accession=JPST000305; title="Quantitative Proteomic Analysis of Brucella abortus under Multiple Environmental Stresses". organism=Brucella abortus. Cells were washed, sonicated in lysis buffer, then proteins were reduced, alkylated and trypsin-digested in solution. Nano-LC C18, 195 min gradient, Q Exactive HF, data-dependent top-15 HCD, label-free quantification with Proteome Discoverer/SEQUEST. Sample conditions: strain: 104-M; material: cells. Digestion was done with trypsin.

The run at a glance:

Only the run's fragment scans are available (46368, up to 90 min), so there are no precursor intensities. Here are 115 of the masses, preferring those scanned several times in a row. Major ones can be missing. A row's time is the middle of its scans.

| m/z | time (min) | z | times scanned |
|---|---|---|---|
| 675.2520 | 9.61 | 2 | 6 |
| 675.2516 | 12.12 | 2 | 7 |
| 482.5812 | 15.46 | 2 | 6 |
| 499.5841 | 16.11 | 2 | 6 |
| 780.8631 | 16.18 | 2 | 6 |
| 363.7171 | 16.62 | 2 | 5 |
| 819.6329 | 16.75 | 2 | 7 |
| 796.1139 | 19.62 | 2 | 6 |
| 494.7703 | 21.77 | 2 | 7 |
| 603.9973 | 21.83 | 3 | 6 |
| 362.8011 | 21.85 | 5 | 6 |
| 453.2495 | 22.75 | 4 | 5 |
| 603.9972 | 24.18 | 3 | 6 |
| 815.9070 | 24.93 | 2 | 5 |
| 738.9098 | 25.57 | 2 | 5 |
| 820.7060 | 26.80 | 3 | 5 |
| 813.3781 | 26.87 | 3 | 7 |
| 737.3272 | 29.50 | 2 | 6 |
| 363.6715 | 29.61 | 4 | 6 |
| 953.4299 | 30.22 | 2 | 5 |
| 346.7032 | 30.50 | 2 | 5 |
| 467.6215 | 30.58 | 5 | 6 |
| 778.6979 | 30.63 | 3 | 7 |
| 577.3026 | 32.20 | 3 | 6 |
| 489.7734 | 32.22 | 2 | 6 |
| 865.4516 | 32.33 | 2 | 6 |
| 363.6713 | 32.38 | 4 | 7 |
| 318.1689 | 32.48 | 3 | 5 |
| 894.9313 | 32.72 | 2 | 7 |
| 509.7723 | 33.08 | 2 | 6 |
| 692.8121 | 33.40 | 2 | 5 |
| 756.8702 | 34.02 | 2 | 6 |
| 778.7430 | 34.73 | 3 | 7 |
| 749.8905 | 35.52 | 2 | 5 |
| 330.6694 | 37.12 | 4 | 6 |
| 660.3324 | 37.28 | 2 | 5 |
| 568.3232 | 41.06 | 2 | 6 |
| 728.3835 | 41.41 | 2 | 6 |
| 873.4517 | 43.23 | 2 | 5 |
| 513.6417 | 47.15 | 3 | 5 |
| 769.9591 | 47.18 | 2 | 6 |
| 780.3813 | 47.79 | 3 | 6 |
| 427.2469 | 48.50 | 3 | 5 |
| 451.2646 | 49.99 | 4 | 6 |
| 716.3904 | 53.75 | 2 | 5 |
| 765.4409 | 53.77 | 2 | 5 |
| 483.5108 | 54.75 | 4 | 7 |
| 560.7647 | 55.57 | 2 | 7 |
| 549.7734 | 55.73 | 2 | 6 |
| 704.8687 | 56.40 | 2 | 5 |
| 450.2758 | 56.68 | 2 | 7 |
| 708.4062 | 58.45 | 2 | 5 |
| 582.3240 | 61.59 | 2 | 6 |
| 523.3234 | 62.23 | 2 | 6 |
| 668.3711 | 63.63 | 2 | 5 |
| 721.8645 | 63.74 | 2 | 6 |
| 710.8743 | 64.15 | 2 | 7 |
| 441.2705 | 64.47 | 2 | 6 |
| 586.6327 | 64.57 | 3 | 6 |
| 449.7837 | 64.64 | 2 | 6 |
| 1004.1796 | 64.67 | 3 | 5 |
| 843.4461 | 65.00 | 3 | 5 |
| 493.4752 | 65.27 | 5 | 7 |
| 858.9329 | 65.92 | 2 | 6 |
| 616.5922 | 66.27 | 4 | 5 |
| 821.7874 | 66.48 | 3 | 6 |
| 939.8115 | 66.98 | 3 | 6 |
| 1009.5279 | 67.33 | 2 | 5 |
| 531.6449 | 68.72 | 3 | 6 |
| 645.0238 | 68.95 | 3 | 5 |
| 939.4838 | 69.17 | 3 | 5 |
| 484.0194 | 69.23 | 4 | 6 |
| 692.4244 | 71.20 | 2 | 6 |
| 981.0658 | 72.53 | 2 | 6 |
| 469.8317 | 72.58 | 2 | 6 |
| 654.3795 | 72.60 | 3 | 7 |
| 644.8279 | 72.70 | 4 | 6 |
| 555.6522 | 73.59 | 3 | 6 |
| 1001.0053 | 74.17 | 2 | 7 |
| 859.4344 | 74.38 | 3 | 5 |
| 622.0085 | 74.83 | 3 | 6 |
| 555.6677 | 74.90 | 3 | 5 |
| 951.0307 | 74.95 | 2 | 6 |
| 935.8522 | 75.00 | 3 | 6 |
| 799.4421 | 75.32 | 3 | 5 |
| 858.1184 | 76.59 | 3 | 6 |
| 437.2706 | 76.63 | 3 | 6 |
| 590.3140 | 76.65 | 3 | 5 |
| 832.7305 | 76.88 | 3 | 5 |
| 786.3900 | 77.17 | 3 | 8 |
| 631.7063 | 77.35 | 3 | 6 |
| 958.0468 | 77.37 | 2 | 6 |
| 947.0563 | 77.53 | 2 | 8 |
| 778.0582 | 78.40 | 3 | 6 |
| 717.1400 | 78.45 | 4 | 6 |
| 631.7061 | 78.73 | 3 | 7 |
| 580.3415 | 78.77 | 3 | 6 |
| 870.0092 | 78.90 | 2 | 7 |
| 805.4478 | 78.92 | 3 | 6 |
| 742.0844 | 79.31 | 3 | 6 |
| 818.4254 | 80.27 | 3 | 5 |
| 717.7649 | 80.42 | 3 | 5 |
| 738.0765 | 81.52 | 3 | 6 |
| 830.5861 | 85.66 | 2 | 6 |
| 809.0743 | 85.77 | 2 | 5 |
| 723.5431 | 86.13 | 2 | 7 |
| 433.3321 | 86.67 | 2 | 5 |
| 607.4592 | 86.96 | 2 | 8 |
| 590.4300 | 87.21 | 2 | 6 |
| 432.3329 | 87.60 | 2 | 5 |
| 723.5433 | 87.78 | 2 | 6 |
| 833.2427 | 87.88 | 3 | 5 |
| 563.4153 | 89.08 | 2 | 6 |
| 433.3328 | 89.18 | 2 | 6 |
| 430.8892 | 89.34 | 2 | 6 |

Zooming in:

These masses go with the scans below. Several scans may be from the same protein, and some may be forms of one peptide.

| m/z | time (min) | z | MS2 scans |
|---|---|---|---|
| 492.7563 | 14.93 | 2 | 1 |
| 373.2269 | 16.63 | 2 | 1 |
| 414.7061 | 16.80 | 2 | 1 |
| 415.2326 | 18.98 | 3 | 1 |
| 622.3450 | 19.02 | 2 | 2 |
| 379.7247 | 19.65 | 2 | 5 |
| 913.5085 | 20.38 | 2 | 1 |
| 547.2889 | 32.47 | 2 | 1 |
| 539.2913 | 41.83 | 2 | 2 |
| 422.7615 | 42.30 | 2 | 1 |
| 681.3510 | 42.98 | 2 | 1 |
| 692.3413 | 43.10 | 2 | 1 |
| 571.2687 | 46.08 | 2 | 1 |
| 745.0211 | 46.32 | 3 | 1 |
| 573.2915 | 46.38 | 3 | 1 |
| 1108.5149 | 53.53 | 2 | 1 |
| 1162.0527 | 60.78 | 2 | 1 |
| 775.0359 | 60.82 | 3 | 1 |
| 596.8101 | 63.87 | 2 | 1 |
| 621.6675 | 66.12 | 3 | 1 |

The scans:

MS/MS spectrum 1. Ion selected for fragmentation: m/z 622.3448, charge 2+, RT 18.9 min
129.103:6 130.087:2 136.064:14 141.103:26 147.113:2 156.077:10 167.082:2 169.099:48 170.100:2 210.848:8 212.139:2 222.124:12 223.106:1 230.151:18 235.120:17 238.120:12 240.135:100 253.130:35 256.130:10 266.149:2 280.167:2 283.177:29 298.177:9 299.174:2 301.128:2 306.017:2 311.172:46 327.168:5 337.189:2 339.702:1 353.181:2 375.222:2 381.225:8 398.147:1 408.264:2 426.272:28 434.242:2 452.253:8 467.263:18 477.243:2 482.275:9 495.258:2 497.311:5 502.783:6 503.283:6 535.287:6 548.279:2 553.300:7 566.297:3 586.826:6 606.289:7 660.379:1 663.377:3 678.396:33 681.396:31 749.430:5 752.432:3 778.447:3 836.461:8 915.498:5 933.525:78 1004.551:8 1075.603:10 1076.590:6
Ions assigned: [(240.135, "b3"), (933.525, "y9"), (169.099, "b2"), (311.172, "b4"), (253.130, "y2"), (678.396, "y6"), (283.177, "a4"), (426.272, "internal PVTK"), (141.103, "a2"), (467.263, "y9++"), (230.151, "internal TK"), (235.120, "y2-H2O"), (238.120, "internal APS-H2O"), (222.124, "b3-H2O"), (156.077, "y1"), (1075.603, "y11"), (256.130, "internal APS"), (298.177, "internal PVT"), (482.275, "y4"), (452.253, "internal PSAPV"), (836.461, "y8"), (1004.551, "y10"), (381.225, "y3"), (553.300, "internal PSAPVT"), (586.826, "y12++"), (503.283, "y10++ iso1"), (502.783, "y10++"), (915.498, "y9-H2O"), (327.168, "internal AAPS"), (749.430, "y7"), (566.297, "b7"), (353.181, "internal PSAP"), (212.139, "a3"), (337.189, "internal PAAP"), (477.243, "b6-H2O"), (280.167, "internal PVT-H2O"), (548.279, "b7-H2O"), (495.258, "b6"), (375.222, "y7++"), (660.379, "y6-H2O"), (339.702, "y6++")]
Sequences that fit:
1. APAAPSAPVTKPH [99%]
From: Translation initiation factor IF-2 (infB, Q57AA0)

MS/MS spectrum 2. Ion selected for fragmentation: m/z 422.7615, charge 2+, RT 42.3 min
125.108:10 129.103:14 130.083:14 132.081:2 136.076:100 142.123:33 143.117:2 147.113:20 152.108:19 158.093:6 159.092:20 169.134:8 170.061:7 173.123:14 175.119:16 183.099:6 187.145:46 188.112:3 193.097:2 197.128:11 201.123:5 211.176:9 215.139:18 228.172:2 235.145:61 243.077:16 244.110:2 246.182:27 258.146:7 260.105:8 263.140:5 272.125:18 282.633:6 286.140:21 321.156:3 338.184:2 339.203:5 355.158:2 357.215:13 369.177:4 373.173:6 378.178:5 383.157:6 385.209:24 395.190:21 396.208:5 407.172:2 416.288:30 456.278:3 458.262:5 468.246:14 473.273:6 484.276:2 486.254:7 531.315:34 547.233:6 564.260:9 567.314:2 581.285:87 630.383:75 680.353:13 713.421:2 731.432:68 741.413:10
Ions assigned: [(630.383, "y6"), (731.432, "y7"), (187.145, "a2"), (531.315, "y5"), (416.288, "y4"), (246.182, "y2"), (385.209, "internal VDGL"), (286.140, "internal DGL"), (147.113, "y1"), (272.125, "internal VDG"), (215.139, "b2"), (468.246, "b5-H2O"), (129.103, "y1-H2O"), (357.215, "y7-H2O++"), (197.128, "b2-H2O"), (486.254, "b5"), (373.173, "internal TVDG"), (458.262, "a5"), (713.421, "y7-H2O"), (228.172, "y2-H2O")]
Sequences that fit:
1. LTVDGLVK [99%]
From: Protein-methionine-sulfoxide reductase catalytic subunit MsrP (msrP, Q579K3)

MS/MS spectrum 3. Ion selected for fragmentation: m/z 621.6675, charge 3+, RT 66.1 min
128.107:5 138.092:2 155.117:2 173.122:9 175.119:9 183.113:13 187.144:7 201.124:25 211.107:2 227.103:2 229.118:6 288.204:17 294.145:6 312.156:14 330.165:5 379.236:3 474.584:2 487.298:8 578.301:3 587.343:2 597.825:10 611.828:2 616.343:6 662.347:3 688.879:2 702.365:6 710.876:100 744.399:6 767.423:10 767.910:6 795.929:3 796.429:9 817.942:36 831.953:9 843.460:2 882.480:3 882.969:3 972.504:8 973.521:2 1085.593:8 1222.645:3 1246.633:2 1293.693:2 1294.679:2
Ions assigned: [(710.876, "y12++"), (817.942, "y14++"), (201.124, "a2"), (312.156, "b3-H2O"), (767.423, "y13++"), (175.119, "y1"), (487.298, "y4"), (744.399, "y6"), (229.118, "b2"), (702.365, "y12-NH3++"), (616.343, "y5"), (330.165, "b3"), (662.347, "y11++"), (211.107, "b2-H2O")]
Sequences that fit:
1. EVTIPETITLQELAQR and a sodium ion in place of a proton (+21.982 Da), position not fixed by the fragments [90%]
From: Translation initiation factor IF-2 (infB, Q57AA0)

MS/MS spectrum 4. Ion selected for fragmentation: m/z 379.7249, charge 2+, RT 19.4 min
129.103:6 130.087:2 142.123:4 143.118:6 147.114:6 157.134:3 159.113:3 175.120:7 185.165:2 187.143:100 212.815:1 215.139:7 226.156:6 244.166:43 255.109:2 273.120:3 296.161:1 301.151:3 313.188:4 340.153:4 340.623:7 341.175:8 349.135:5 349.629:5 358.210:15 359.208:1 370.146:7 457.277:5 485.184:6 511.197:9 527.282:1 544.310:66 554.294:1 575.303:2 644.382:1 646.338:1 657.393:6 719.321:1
Ions assigned: [(187.143, "a2"), (544.310, "y5"), (244.166, "y2"), (358.210, "y3"), (215.139, "b2"), (657.393, "y6"), (129.103, "y1-H2O"), (147.114, "y1"), (226.156, "y2-H2O"), (457.277, "y4"), (301.151, "internal SVN"), (130.087, "y1-NH3"), (527.282, "y5-NH3")]
Sequences that fit:
1. TLSVNPK [99%]
From: Translation initiation factor IF-2 (infB, Q57AA0)

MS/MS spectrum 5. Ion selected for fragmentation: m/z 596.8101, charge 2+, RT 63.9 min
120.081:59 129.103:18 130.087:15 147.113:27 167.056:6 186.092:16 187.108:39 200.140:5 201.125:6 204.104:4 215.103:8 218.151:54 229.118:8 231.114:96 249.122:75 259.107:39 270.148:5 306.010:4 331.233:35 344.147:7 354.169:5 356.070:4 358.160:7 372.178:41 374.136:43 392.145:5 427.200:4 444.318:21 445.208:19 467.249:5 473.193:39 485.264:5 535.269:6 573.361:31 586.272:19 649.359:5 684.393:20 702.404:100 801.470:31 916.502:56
Ions assigned: [(702.404, "y6"), (249.122, "a2"), (120.081, "imm. F"), (916.502, "y8"), (218.151, "y2"), (374.136, "b3-H2O"), (372.178, "internal EEL"), (187.108, "internal DV-CO"), (259.107, "b2-H2O"), (331.233, "y3"), (801.470, "y7"), (573.361, "y5"), (147.113, "y1"), (444.318, "y4"), (684.393, "y6-H2O"), (129.103, "y1-H2O"), (130.087, "y1-NH3"), (229.118, "internal VE"), (215.103, "internal DV"), (358.160, "internal VEE"), (344.147, "internal DVE"), (201.125, "y2-NH3"), (392.145, "b3"), (485.264, "internal EELI"), (354.169, "internal EEL-H2O"), (200.140, "y2-H2O")]
Sequences that fit:
1. EFDVEELIAK [99%]
From: Protein-methionine-sulfoxide reductase catalytic subunit MsrP (msrP, Q579K3)

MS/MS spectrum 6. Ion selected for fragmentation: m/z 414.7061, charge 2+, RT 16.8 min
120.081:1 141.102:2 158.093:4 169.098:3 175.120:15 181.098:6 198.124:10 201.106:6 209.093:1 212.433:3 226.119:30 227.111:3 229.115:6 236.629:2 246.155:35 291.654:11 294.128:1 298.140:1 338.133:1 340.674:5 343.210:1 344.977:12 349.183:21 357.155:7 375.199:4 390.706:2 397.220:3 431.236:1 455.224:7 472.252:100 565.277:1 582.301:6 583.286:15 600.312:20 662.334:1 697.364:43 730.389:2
Ions assigned: [(472.252, "y4"), (697.364, "y6"), (246.155, "y2"), (226.119, "internal PQ"), (349.183, "y6++"), (600.312, "y5"), (583.286, "y5-NH3"), (175.120, "y1"), (291.654, "y5-H2O++"), (198.124, "internal PQ-CO"), (357.155, "b3"), (455.224, "y4-NH3"), (582.301, "y5-H2O"), (201.106, "a2"), (340.674, "y6-NH3++"), (375.199, "y3"), (158.093, "y1-NH3"), (236.629, "y4++"), (298.140, "internal PEA")]
Sequences that fit:
1. MPQPEAR [99%]
From: Translation initiation factor IF-2 (infB, Q57AA0)

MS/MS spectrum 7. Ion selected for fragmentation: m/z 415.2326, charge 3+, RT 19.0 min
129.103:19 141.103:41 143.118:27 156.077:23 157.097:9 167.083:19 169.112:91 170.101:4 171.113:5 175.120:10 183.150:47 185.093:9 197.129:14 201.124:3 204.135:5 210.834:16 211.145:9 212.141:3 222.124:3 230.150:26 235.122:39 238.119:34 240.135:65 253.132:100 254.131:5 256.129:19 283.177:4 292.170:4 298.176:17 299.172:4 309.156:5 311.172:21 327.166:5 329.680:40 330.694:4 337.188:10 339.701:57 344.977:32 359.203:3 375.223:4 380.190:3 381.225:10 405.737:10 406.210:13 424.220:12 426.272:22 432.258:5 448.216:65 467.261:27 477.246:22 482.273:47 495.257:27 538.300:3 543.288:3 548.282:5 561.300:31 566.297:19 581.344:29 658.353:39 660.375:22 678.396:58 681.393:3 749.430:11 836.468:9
The same neutral mass as scan 1, in a different charge state and at about the same time. Shared peaks include scan 1's y3, y4, y6, y6++, y7, y7++, y8 and y9++.
Ions assigned: [(253.132, "y2"), (240.135, "b3"), (678.396, "y6"), (339.701, "y6++"), (482.273, "y4"), (141.103, "a2"), (235.122, "y2-H2O"), (238.119, "internal APS-H2O"), (581.344, "y5"), (467.261, "y9++"), (495.257, "b6"), (230.150, "internal TK"), (156.077, "y1"), (426.272, "internal PVTK"), (660.375, "y6-H2O"), (477.246, "b6-H2O"), (311.172, "b4"), (566.297, "b7"), (167.083, "internal PS-H2O"), (256.129, "internal APS"), (298.176, "internal PVT"), (197.129, "internal PV"), (424.220, "internal PAAPS"), (749.430, "y7"), (381.225, "y3"), (337.188, "internal PAAP"), (185.093, "internal PS"), (836.468, "y8"), (157.097, "internal PS-CO"), (548.282, "b7-H2O"), (327.166, "internal AAPS"), (330.694, "y6-H2O++"), (283.177, "a4"), (375.223, "y7++"), (359.203, "y11+++"), (222.124, "b3-H2O"), (212.141, "a3"), (201.124, "internal VT"), (538.300, "y11++")]
Sequences that fit:
1. APAAPSAPVTKPH [99%]
From: Translation initiation factor IF-2 (infB, Q57AA0)

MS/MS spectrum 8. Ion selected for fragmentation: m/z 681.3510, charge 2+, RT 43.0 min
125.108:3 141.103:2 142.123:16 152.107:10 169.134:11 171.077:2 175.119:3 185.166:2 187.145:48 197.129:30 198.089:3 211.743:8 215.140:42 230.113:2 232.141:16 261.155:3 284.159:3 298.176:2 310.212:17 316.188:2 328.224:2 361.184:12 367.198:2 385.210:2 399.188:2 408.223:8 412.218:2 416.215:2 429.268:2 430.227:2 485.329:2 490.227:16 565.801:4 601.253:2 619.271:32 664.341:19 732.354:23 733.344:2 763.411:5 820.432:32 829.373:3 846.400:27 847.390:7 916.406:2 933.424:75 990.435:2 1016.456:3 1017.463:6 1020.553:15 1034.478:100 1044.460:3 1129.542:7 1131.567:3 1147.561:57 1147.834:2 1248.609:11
Ions assigned: [(1034.478, "y9"), (933.424, "y8"), (1147.561, "y10"), (187.145, "a2"), (215.140, "b2"), (619.271, "y5"), (197.129, "b2-H2O"), (846.400, "y7"), (732.354, "y6"), (310.212, "b3-H2O"), (232.141, "y2"), (490.227, "y4"), (361.184, "y3"), (1248.609, "y11"), (1129.542, "y10-H2O"), (829.373, "y7-NH3"), (175.119, "y1"), (601.253, "y5-H2O"), (298.176, "internal TLT-H2O"), (916.406, "y8-NH3"), (416.215, "internal LTSN"), (429.268, "b4"), (316.188, "internal TLT"), (328.224, "b3")]
Sequences that fit:
1. LTLTSNLEEEGR [99%]
From: Translation initiation factor IF-2 (infB, Q57AA0)
Likely also present: LTQSLGVGAQFGGK, charge 2, m/z 681.87; its peaks: y3 261.155, y4 408.223, y7 664.341, y8 763.411, y9 820.432, y11 1020.553

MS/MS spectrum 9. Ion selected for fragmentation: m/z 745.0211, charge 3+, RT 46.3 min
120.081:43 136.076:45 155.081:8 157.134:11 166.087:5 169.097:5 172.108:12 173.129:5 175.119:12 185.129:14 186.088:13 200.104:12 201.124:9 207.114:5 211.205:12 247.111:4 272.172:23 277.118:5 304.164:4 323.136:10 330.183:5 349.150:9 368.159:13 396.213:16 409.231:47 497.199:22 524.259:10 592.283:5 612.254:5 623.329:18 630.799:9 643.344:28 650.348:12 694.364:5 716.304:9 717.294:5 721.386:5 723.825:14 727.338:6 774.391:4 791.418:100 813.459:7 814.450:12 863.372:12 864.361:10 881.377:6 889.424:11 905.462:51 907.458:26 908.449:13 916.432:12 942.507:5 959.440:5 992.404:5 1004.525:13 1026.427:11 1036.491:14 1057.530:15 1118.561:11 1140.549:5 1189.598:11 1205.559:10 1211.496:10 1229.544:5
Ions assigned: [(791.418, "y7"), (905.462, "y8"), (409.231, "y3"), (136.076, "imm. Y"), (120.081, "imm. F"), (272.172, "y2"), (497.199, "b5-NH3"), (623.329, "y5"), (396.213, "y7++"), (1004.525, "y9"), (368.159, "b4-NH3"), (186.088, "internal AN"), (175.119, "y1"), (916.432, "y16-NH3++"), (172.108, "a2"), (200.104, "b2"), (863.372, "b8-H2O"), (1118.561, "y10"), (1026.427, "b9-H2O"), (1189.598, "y11"), (524.259, "y4"), (864.361, "b8-NH3"), (349.150, "internal YAN"), (716.304, "b7-H2O"), (881.377, "b8"), (169.097, "internal PA"), (717.294, "b7-NH3"), (694.364, "y6"), (774.391, "y7-NH3")]
Sequences that fit:
1. QAANEYGFYANVNPAVDHPR [99%]
From: Protein-methionine-sulfoxide reductase catalytic subunit MsrP (msrP, Q579K3)

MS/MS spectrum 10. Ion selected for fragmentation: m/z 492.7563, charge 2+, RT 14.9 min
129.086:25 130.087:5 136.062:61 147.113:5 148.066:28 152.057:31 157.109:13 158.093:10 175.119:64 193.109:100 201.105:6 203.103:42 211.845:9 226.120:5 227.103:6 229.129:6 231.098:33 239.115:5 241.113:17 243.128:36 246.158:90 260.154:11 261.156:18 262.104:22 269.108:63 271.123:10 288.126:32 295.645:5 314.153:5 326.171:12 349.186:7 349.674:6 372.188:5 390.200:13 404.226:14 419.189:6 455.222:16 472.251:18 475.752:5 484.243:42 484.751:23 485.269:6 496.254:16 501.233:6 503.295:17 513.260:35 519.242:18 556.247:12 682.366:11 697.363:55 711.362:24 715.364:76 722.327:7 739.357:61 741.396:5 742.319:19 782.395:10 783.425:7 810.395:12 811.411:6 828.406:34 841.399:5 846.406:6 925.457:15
Relative to scan 6, this peptide measures about 156.10 Da heavier. Shared peaks include scan 6's y1, y2, y4, y6 and y6++. Moved by the same mass: that scan's b3 to 513.260 (b4 here).
Ions assigned: [(246.158, "y2"), (175.119, "y1"), (739.357, "b6"), (697.363, "y6"), (484.243, "precursor-NH3++"), (513.260, "b4"), (828.406, "y7"), (711.362, "a6"), (472.251, "y4"), (455.222, "y4-NH3"), (157.109, "y1-H2O"), (810.395, "b7"), (260.154, "a2"), (782.395, "a7"), (271.123, "b2-NH3"), (158.093, "y1-NH3"), (722.327, "b6-NH3"), (349.186, "y6++"), (485.269, "a4"), (229.129, "y2-NH3")]
Sequences that fit:
1. RMPQPEAR [99%]
From: Translation initiation factor IF-2 (infB, Q57AA0)
Likely also present: HMPVEEGGK, charge 2, m/z 492.23; its peaks: y1 147.113, y3 261.156, b2 269.108, y4 390.200, y5 519.242, y7 715.364, y8 846.406

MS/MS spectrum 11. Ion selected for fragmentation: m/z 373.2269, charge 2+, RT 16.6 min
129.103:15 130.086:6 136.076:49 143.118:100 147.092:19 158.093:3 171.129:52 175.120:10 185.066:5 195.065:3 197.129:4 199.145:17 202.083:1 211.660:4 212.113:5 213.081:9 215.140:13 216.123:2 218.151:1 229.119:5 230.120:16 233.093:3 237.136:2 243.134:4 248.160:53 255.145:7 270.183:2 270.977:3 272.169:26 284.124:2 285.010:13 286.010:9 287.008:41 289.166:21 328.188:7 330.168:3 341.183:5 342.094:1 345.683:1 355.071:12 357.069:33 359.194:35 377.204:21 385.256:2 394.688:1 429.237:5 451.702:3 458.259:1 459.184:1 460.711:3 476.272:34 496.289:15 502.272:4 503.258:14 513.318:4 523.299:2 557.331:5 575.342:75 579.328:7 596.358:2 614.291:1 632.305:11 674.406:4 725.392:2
Ions assigned: [(143.118, "a2"), (575.342, "y5"), (248.160, "y2"), (359.194, "y3-H2O"), (476.272, "y4"), (377.204, "y3"), (199.145, "internal VV"), (129.103, "y1-H2O"), (328.188, "internal VVE"), (130.086, "y1-NH3"), (557.331, "y5-H2O"), (429.237, "internal VVET"), (229.119, "internal VE"), (674.406, "y6"), (330.168, "internal VET"), (270.183, "b3"), (458.259, "y4-H2O")]
Sequences that fit:
1. AVVVETK [99%]
From: Translation initiation factor IF-2 (infB, Q57AA0)

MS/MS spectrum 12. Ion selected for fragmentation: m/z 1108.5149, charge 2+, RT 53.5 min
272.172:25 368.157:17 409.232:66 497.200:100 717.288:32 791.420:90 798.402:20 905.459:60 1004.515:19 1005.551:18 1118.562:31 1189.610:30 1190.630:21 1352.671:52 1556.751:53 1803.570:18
Against scan 9, this peptide measures about 17.03 Da lighter. Shared peaks include that scan's y2, y3, y7, y8, y10 and y11.
Ions assigned: [(497.200, "b5"), (791.420, "y7"), (409.232, "y3"), (905.459, "y8"), (1556.751, "y14"), (1352.671, "y12"), (717.288, "b7"), (1118.562, "y10"), (1189.610, "y11"), (272.172, "y2"), (368.157, "b4")]
Sequences that fit:
1. [-17.0265]-QAANEYGFYANVNPAVDHPR [99%]
From: Protein-methionine-sulfoxide reductase catalytic subunit MsrP (msrP, Q579K3)

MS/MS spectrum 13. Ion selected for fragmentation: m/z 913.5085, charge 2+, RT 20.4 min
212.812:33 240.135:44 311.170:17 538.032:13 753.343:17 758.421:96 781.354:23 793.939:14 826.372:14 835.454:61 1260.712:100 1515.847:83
Against scan 7, this peptide measures about 582.33 Da heavier. The peaks in common include that scan's b3 and b4. Moved by the same mass, divided by the ion's charge: that scan's y2 to 835.454 (y7 here), y6 to 1260.712 (y11 here), y9++ to 758.421 (y14++ here).
Ions assigned: [(1260.712, "y11"), (758.421, "y14++"), (1515.847, "y14"), (835.454, "y7"), (240.135, "b3"), (311.170, "b4"), (793.939, "y15++")]
Sequences that fit:
1. APAAPSAPVTKPHVAQQR [60%]
From: Translation initiation factor IF-2 (infB, Q57AA0), if the peptide is right

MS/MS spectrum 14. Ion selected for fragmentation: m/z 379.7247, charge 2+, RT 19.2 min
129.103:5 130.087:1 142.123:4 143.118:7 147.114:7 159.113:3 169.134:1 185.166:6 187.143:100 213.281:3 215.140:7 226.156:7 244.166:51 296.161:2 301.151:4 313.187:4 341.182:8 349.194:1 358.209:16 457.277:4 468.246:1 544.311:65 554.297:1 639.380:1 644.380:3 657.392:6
Same precursor as scan 4 and at about the same time. Shared peaks include that scan's b2, y1, y2, y3, y4, y5 and y6.
Ions assigned: [(187.143, "a2"), (544.311, "y5"), (244.166, "y2"), (358.209, "y3"), (341.182, "y3-NH3"), (226.156, "y2-H2O"), (147.114, "y1"), (215.140, "b2"), (657.392, "y6"), (129.103, "y1-H2O"), (301.151, "internal SVN"), (457.277, "y4"), (639.380, "y6-H2O"), (130.087, "y1-NH3")]
Sequences that fit:
1. TLSVNPK [99%]
From: Translation initiation factor IF-2 (infB, Q57AA0)

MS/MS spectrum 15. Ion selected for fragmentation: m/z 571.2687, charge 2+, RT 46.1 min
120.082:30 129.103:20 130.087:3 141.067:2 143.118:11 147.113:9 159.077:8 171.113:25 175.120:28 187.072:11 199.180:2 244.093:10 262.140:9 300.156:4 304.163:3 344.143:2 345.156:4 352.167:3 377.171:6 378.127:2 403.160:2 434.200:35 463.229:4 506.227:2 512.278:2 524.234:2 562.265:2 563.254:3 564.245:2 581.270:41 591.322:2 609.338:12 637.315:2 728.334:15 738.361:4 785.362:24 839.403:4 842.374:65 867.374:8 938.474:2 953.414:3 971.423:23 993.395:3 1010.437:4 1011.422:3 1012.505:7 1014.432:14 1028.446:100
Ions assigned: [(1028.446, "y10"), (842.374, "y8"), (581.270, "y5"), (434.200, "y4"), (120.082, "imm. F"), (175.120, "y1"), (171.113, "b2"), (785.362, "y7"), (971.423, "y9"), (728.334, "y6"), (187.072, "internal GE"), (143.118, "a2"), (244.093, "internal GEG"), (159.077, "internal GE-CO"), (1010.437, "y10-H2O"), (300.156, "b3"), (563.254, "y5-H2O"), (953.414, "y9-H2O"), (1011.422, "y10-NH3"), (352.167, "internal GFF"), (562.265, "precursor-H2O++"), (564.245, "y5-NH3")]
Sequences that fit:
1. IGEGGFFGSDR [99%]
From: Protein-methionine-sulfoxide reductase catalytic subunit MsrP (msrP, Q579K3)

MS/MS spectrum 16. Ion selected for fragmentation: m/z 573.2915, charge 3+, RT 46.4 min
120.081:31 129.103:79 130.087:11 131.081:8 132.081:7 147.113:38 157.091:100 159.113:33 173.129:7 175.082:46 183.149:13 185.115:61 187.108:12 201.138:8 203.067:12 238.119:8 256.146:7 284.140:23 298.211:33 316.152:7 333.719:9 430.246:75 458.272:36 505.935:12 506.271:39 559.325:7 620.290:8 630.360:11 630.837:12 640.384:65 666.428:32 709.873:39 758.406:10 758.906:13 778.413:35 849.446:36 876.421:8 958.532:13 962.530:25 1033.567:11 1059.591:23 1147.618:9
Ions assigned: [(129.103, "y1-H2O"), (430.246, "y3"), (640.384, "y5"), (709.873, "y13++"), (147.113, "y1"), (458.272, "y7++"), (120.081, "imm. F"), (1059.591, "y9"), (758.906, "y14++ iso1"), (505.935, "y14+++"), (203.067, "b2"), (630.837, "y11++"), (130.087, "y1-NH3"), (758.406, "y14++")]
Sequences that fit:
1. SDPSANSGSFKPLPWK [99%]
From: Protein-methionine-sulfoxide reductase catalytic subunit MsrP (msrP, Q579K3)

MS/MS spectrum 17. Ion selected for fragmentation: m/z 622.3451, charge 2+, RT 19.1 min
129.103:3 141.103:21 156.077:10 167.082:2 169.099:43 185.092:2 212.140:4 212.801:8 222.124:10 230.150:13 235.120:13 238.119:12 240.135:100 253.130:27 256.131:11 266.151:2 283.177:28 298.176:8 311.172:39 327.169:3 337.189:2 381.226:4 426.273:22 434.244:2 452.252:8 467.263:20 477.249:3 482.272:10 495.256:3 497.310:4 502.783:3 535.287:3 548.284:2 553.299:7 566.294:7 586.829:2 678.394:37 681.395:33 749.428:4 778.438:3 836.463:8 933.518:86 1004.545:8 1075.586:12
Same neutral mass as scan 7, in a different charge state and at about the same time. The peaks in common include that scan's y1, y2, y3, y4, y6, y7, y8 and y9++.
Ions assigned: [(240.135, "b3"), (933.518, "y9"), (169.099, "b2"), (311.172, "b4"), (678.394, "y6"), (283.177, "a4"), (253.130, "y2"), (426.273, "internal PVTK"), (141.103, "a2"), (467.263, "y9++"), (230.150, "internal TK"), (235.120, "y2-H2O"), (238.119, "internal APS-H2O"), (1075.586, "y11"), (256.131, "internal APS"), (156.077, "y1"), (482.272, "y4"), (222.124, "b3-H2O"), (836.463, "y8"), (298.176, "internal PVT"), (452.252, "internal PSAPV"), (1004.545, "y10"), (553.299, "internal PSAPVT"), (566.294, "b7"), (381.226, "y3"), (212.140, "a3"), (749.428, "y7"), (495.256, "b6"), (502.783, "y10++"), (477.249, "b6-H2O"), (327.169, "internal AAPS"), (337.189, "internal PAAP"), (185.092, "internal PS"), (167.082, "internal PS-H2O"), (586.829, "y12++"), (548.284, "b7-H2O")]
Sequences that fit:
1. APAAPSAPVTKPH [99%]
From: Translation initiation factor IF-2 (infB, Q57AA0)

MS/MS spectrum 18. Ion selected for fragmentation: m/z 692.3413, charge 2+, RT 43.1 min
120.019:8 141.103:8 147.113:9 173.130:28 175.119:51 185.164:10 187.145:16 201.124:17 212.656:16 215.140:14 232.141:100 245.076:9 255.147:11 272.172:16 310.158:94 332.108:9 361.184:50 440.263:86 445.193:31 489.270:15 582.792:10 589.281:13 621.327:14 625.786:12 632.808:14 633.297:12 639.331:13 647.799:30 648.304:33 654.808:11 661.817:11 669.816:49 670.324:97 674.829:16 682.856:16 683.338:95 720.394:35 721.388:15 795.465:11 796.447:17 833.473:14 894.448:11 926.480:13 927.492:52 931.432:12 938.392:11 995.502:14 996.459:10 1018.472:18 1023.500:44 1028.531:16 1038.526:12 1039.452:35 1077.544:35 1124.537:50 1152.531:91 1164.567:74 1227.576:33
Ions assigned: [(232.141, "y2"), (683.338, "precursor-H2O++"), (175.119, "y1"), (361.184, "y3"), (1023.500, "b9"), (187.145, "a2"), (995.502, "a9"), (215.140, "b2"), (938.392, "y8-NH3")]
Sequences that fit:
1. LTLTSNLEEEGR + a sodium ion in place of a proton (+21.982 Da) (site open) [30%]
From: Translation initiation factor IF-2 (infB, Q57AA0), if the peptide is right

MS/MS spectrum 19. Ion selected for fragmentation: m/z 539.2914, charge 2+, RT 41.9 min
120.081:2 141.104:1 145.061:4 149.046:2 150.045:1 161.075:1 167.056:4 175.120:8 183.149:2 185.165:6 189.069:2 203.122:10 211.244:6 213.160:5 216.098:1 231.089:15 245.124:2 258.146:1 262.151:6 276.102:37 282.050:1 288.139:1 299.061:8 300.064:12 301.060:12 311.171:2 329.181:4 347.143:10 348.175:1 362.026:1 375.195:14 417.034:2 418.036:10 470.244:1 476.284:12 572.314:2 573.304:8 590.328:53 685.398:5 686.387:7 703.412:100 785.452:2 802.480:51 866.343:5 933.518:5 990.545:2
Ions assigned: [(703.412, "y6"), (590.328, "y5"), (802.480, "y7"), (276.102, "b3"), (476.284, "y4"), (573.304, "y5-NH3"), (175.120, "y1"), (686.387, "y6-NH3"), (262.151, "y2"), (185.165, "internal VL-CO"), (933.518, "y8"), (685.398, "y6-H2O"), (213.160, "internal VL"), (329.181, "internal LNT"), (145.061, "b2"), (785.452, "y7-NH3"), (572.314, "y5-H2O"), (189.069, "internal GM"), (311.171, "internal LNT-H2O"), (245.124, "y2-NH3"), (990.545, "y9"), (470.244, "b5-H2O"), (288.139, "internal GMV"), (216.098, "internal NT"), (161.075, "internal GM-CO")]
Sequences that fit:
1. SGMVLNTLSR [99%]
From: Translation initiation factor IF-2 (infB, Q57AA0)

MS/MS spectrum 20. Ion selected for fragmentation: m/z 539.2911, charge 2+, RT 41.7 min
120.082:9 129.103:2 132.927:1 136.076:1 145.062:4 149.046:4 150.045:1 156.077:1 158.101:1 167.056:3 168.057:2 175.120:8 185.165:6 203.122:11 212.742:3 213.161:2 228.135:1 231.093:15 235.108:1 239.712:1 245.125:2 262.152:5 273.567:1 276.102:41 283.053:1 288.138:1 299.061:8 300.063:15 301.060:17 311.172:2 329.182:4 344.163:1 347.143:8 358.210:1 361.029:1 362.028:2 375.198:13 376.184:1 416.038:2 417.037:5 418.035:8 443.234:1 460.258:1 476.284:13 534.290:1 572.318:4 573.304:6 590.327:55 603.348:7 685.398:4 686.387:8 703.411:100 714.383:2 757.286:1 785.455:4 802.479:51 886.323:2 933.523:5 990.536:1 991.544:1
Same precursor as scan 19 and at about the same time. The peaks in common include that scan's y1, y2, y4, y5, y6, y7, y8 and y9.
Ions assigned: [(703.411, "y6"), (590.327, "y5"), (802.479, "y7"), (276.102, "b3"), (476.284, "y4"), (686.387, "y6-NH3"), (175.120, "y1"), (573.304, "y5-NH3"), (185.165, "internal VL-CO"), (262.152, "y2"), (933.523, "y8"), (685.398, "y6-H2O"), (329.182, "internal LNT"), (145.062, "b2"), (785.455, "y7-NH3"), (572.318, "y5-H2O"), (213.161, "internal VL"), (311.172, "internal LNT-H2O"), (245.125, "y2-NH3"), (358.210, "y3-NH3"), (991.544, "y9 iso1"), (990.536, "y9"), (288.138, "internal GMV"), (228.135, "internal LN")]
Sequences that fit:
1. SGMVLNTLSR [99%]
From: Translation initiation factor IF-2 (infB, Q57AA0)

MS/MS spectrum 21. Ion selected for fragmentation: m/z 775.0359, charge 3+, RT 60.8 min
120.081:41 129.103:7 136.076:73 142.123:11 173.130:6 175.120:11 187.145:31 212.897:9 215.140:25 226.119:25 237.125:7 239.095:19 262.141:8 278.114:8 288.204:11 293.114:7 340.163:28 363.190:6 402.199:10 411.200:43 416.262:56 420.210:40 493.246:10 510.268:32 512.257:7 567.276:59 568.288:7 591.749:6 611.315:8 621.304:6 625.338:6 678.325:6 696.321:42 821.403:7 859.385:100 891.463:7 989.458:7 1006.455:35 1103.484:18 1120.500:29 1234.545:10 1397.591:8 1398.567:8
Ions assigned: [(859.385, "y7"), (136.076, "imm. Y"), (567.276, "y5"), (411.200, "internal PQNA"), (696.321, "y6"), (120.081, "imm. F"), (420.210, "y4"), (1006.455, "y8"), (510.268, "internal PQNAV"), (187.145, "a2"), (1120.500, "y9"), (340.163, "internal PQN"), (215.140, "b2"), (226.119, "internal PQ"), (1103.484, "y9-NH3"), (1234.545, "y10"), (402.199, "y4-H2O"), (1397.591, "y11"), (262.141, "y2"), (278.114, "internal YN"), (611.315, "internal PQNAVT"), (293.114, "internal YE"), (129.103, "y1-H2O"), (363.190, "y3"), (625.338, "b6")]
Sequences that fit:
1. LTPQNAVTTYNNFYEFGTDK [99%]
From: Protein-methionine-sulfoxide reductase catalytic subunit MsrP (msrP, Q579K3)

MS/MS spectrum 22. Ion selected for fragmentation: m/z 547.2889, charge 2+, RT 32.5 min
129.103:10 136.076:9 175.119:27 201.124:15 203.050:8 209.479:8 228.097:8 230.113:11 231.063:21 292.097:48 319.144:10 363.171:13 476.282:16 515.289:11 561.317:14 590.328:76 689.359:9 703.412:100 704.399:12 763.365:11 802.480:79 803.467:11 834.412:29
Compared with scan 19, this peptide measures about 16.00 Da heavier. Recurring here: scan 19's y1, y4, y5, y6 and y7. Shifted by that mass: scan 19's b3 to 292.097.
Ions assigned: [(703.412, "y6"), (802.480, "y7"), (590.328, "y5"), (292.097, "b3"), (175.119, "y1"), (476.282, "y4"), (201.124, "internal LS"), (515.289, "precursor-CH4SO++"), (228.097, "b3-CH4SO")]
Sequences that fit:
1. SGM[+15.9949]VLNTLSR [99%]
From: Translation initiation factor IF-2 (infB, Q57AA0)

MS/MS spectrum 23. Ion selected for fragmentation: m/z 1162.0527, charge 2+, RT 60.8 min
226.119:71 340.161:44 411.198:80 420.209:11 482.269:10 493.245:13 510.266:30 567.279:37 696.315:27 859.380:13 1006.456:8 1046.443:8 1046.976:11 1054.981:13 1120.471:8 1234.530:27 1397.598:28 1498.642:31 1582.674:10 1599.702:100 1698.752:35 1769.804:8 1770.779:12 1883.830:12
Same neutral mass as scan 21, at another charge and at about the same time. Shared peaks include that scan's y4, y5, y6, y7, y8, y10 and y11.
Ions assigned: [(1599.702, "y13"), (411.198, "internal PQNA"), (226.119, "internal PQ"), (340.161, "internal PQN"), (567.279, "y5"), (1698.752, "y14"), (1498.642, "y12"), (510.266, "internal PQNAV"), (1397.598, "y11"), (1234.530, "y10"), (696.315, "y6"), (1054.981, "y18++"), (859.380, "y7"), (1883.830, "y16"), (420.209, "y4"), (1582.674, "y13-NH3"), (1769.804, "y15"), (1006.456, "y8")]
Sequences that fit:
1. LTPQNAVTTYNNFYEFGTDK [99%]
From: Protein-methionine-sulfoxide reductase catalytic subunit MsrP (msrP, Q579K3)

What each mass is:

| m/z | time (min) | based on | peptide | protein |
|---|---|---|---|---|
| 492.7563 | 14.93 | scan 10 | RMPQPEAR | infB |
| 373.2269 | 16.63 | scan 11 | AVVVETK | infB |
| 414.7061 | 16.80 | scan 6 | MPQPEAR | infB |
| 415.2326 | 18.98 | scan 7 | APAAPSAPVTKPH | infB |
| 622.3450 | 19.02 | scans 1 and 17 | APAAPSAPVTKPH | infB |
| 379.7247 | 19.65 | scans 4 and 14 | TLSVNPK | infB |
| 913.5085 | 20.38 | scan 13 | APAAPSAPVTKPHVAQQR (uncertain) | infB, if the peptide is right |
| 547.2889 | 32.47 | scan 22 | SGM[+15.9949]VLNTLSR | infB |
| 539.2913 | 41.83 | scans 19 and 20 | SGMVLNTLSR | infB |
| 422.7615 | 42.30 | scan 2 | LTVDGLVK | msrP |
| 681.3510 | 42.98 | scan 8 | LTLTSNLEEEGR | infB |
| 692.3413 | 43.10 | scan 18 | LTLTSNLEEEGR + a sodium ion in place of a proton (+21.982 Da) (site open) (only a guess) | infB, if the peptide is right |
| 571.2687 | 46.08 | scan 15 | IGEGGFFGSDR | msrP |
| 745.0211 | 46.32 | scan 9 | QAANEYGFYANVNPAVDHPR | msrP |
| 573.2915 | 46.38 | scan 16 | SDPSANSGSFKPLPWK | msrP |
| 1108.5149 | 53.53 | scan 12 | [-17.0265]-QAANEYGFYANVNPAVDHPR | msrP |
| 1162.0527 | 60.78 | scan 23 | LTPQNAVTTYNNFYEFGTDK | msrP |
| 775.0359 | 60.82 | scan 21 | LTPQNAVTTYNNFYEFGTDK | msrP |
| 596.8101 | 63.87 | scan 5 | EFDVEELIAK | msrP |
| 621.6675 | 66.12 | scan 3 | EVTIPETITLQELAQR, carrying a sodium ion in place of a proton (+21.982 Da) at an undetermined site | infB |

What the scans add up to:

- Scans 1, 3, 4, 6, 7, 8, 10, 11, 14, 17, 19, 20 and 22: 8 peptides of Translation initiation factor IF-2 (infB, Q57AA0). These scans cover residues 10-16, 42-48, 107-119, 144-153, 226-233, 337-348 and 377-392 of its 959 residues. Scans 13 and 18 may belong here too.
- Scans 2, 5, 9, 12, 15, 16, 21 and 23: 6 peptides of Protein-methionine-sulfoxide reductase catalytic subunit MsrP (msrP, Q579K3). These scans cover residues 65-108, 112-121, 255-274 and 283-293 of its 319 residues.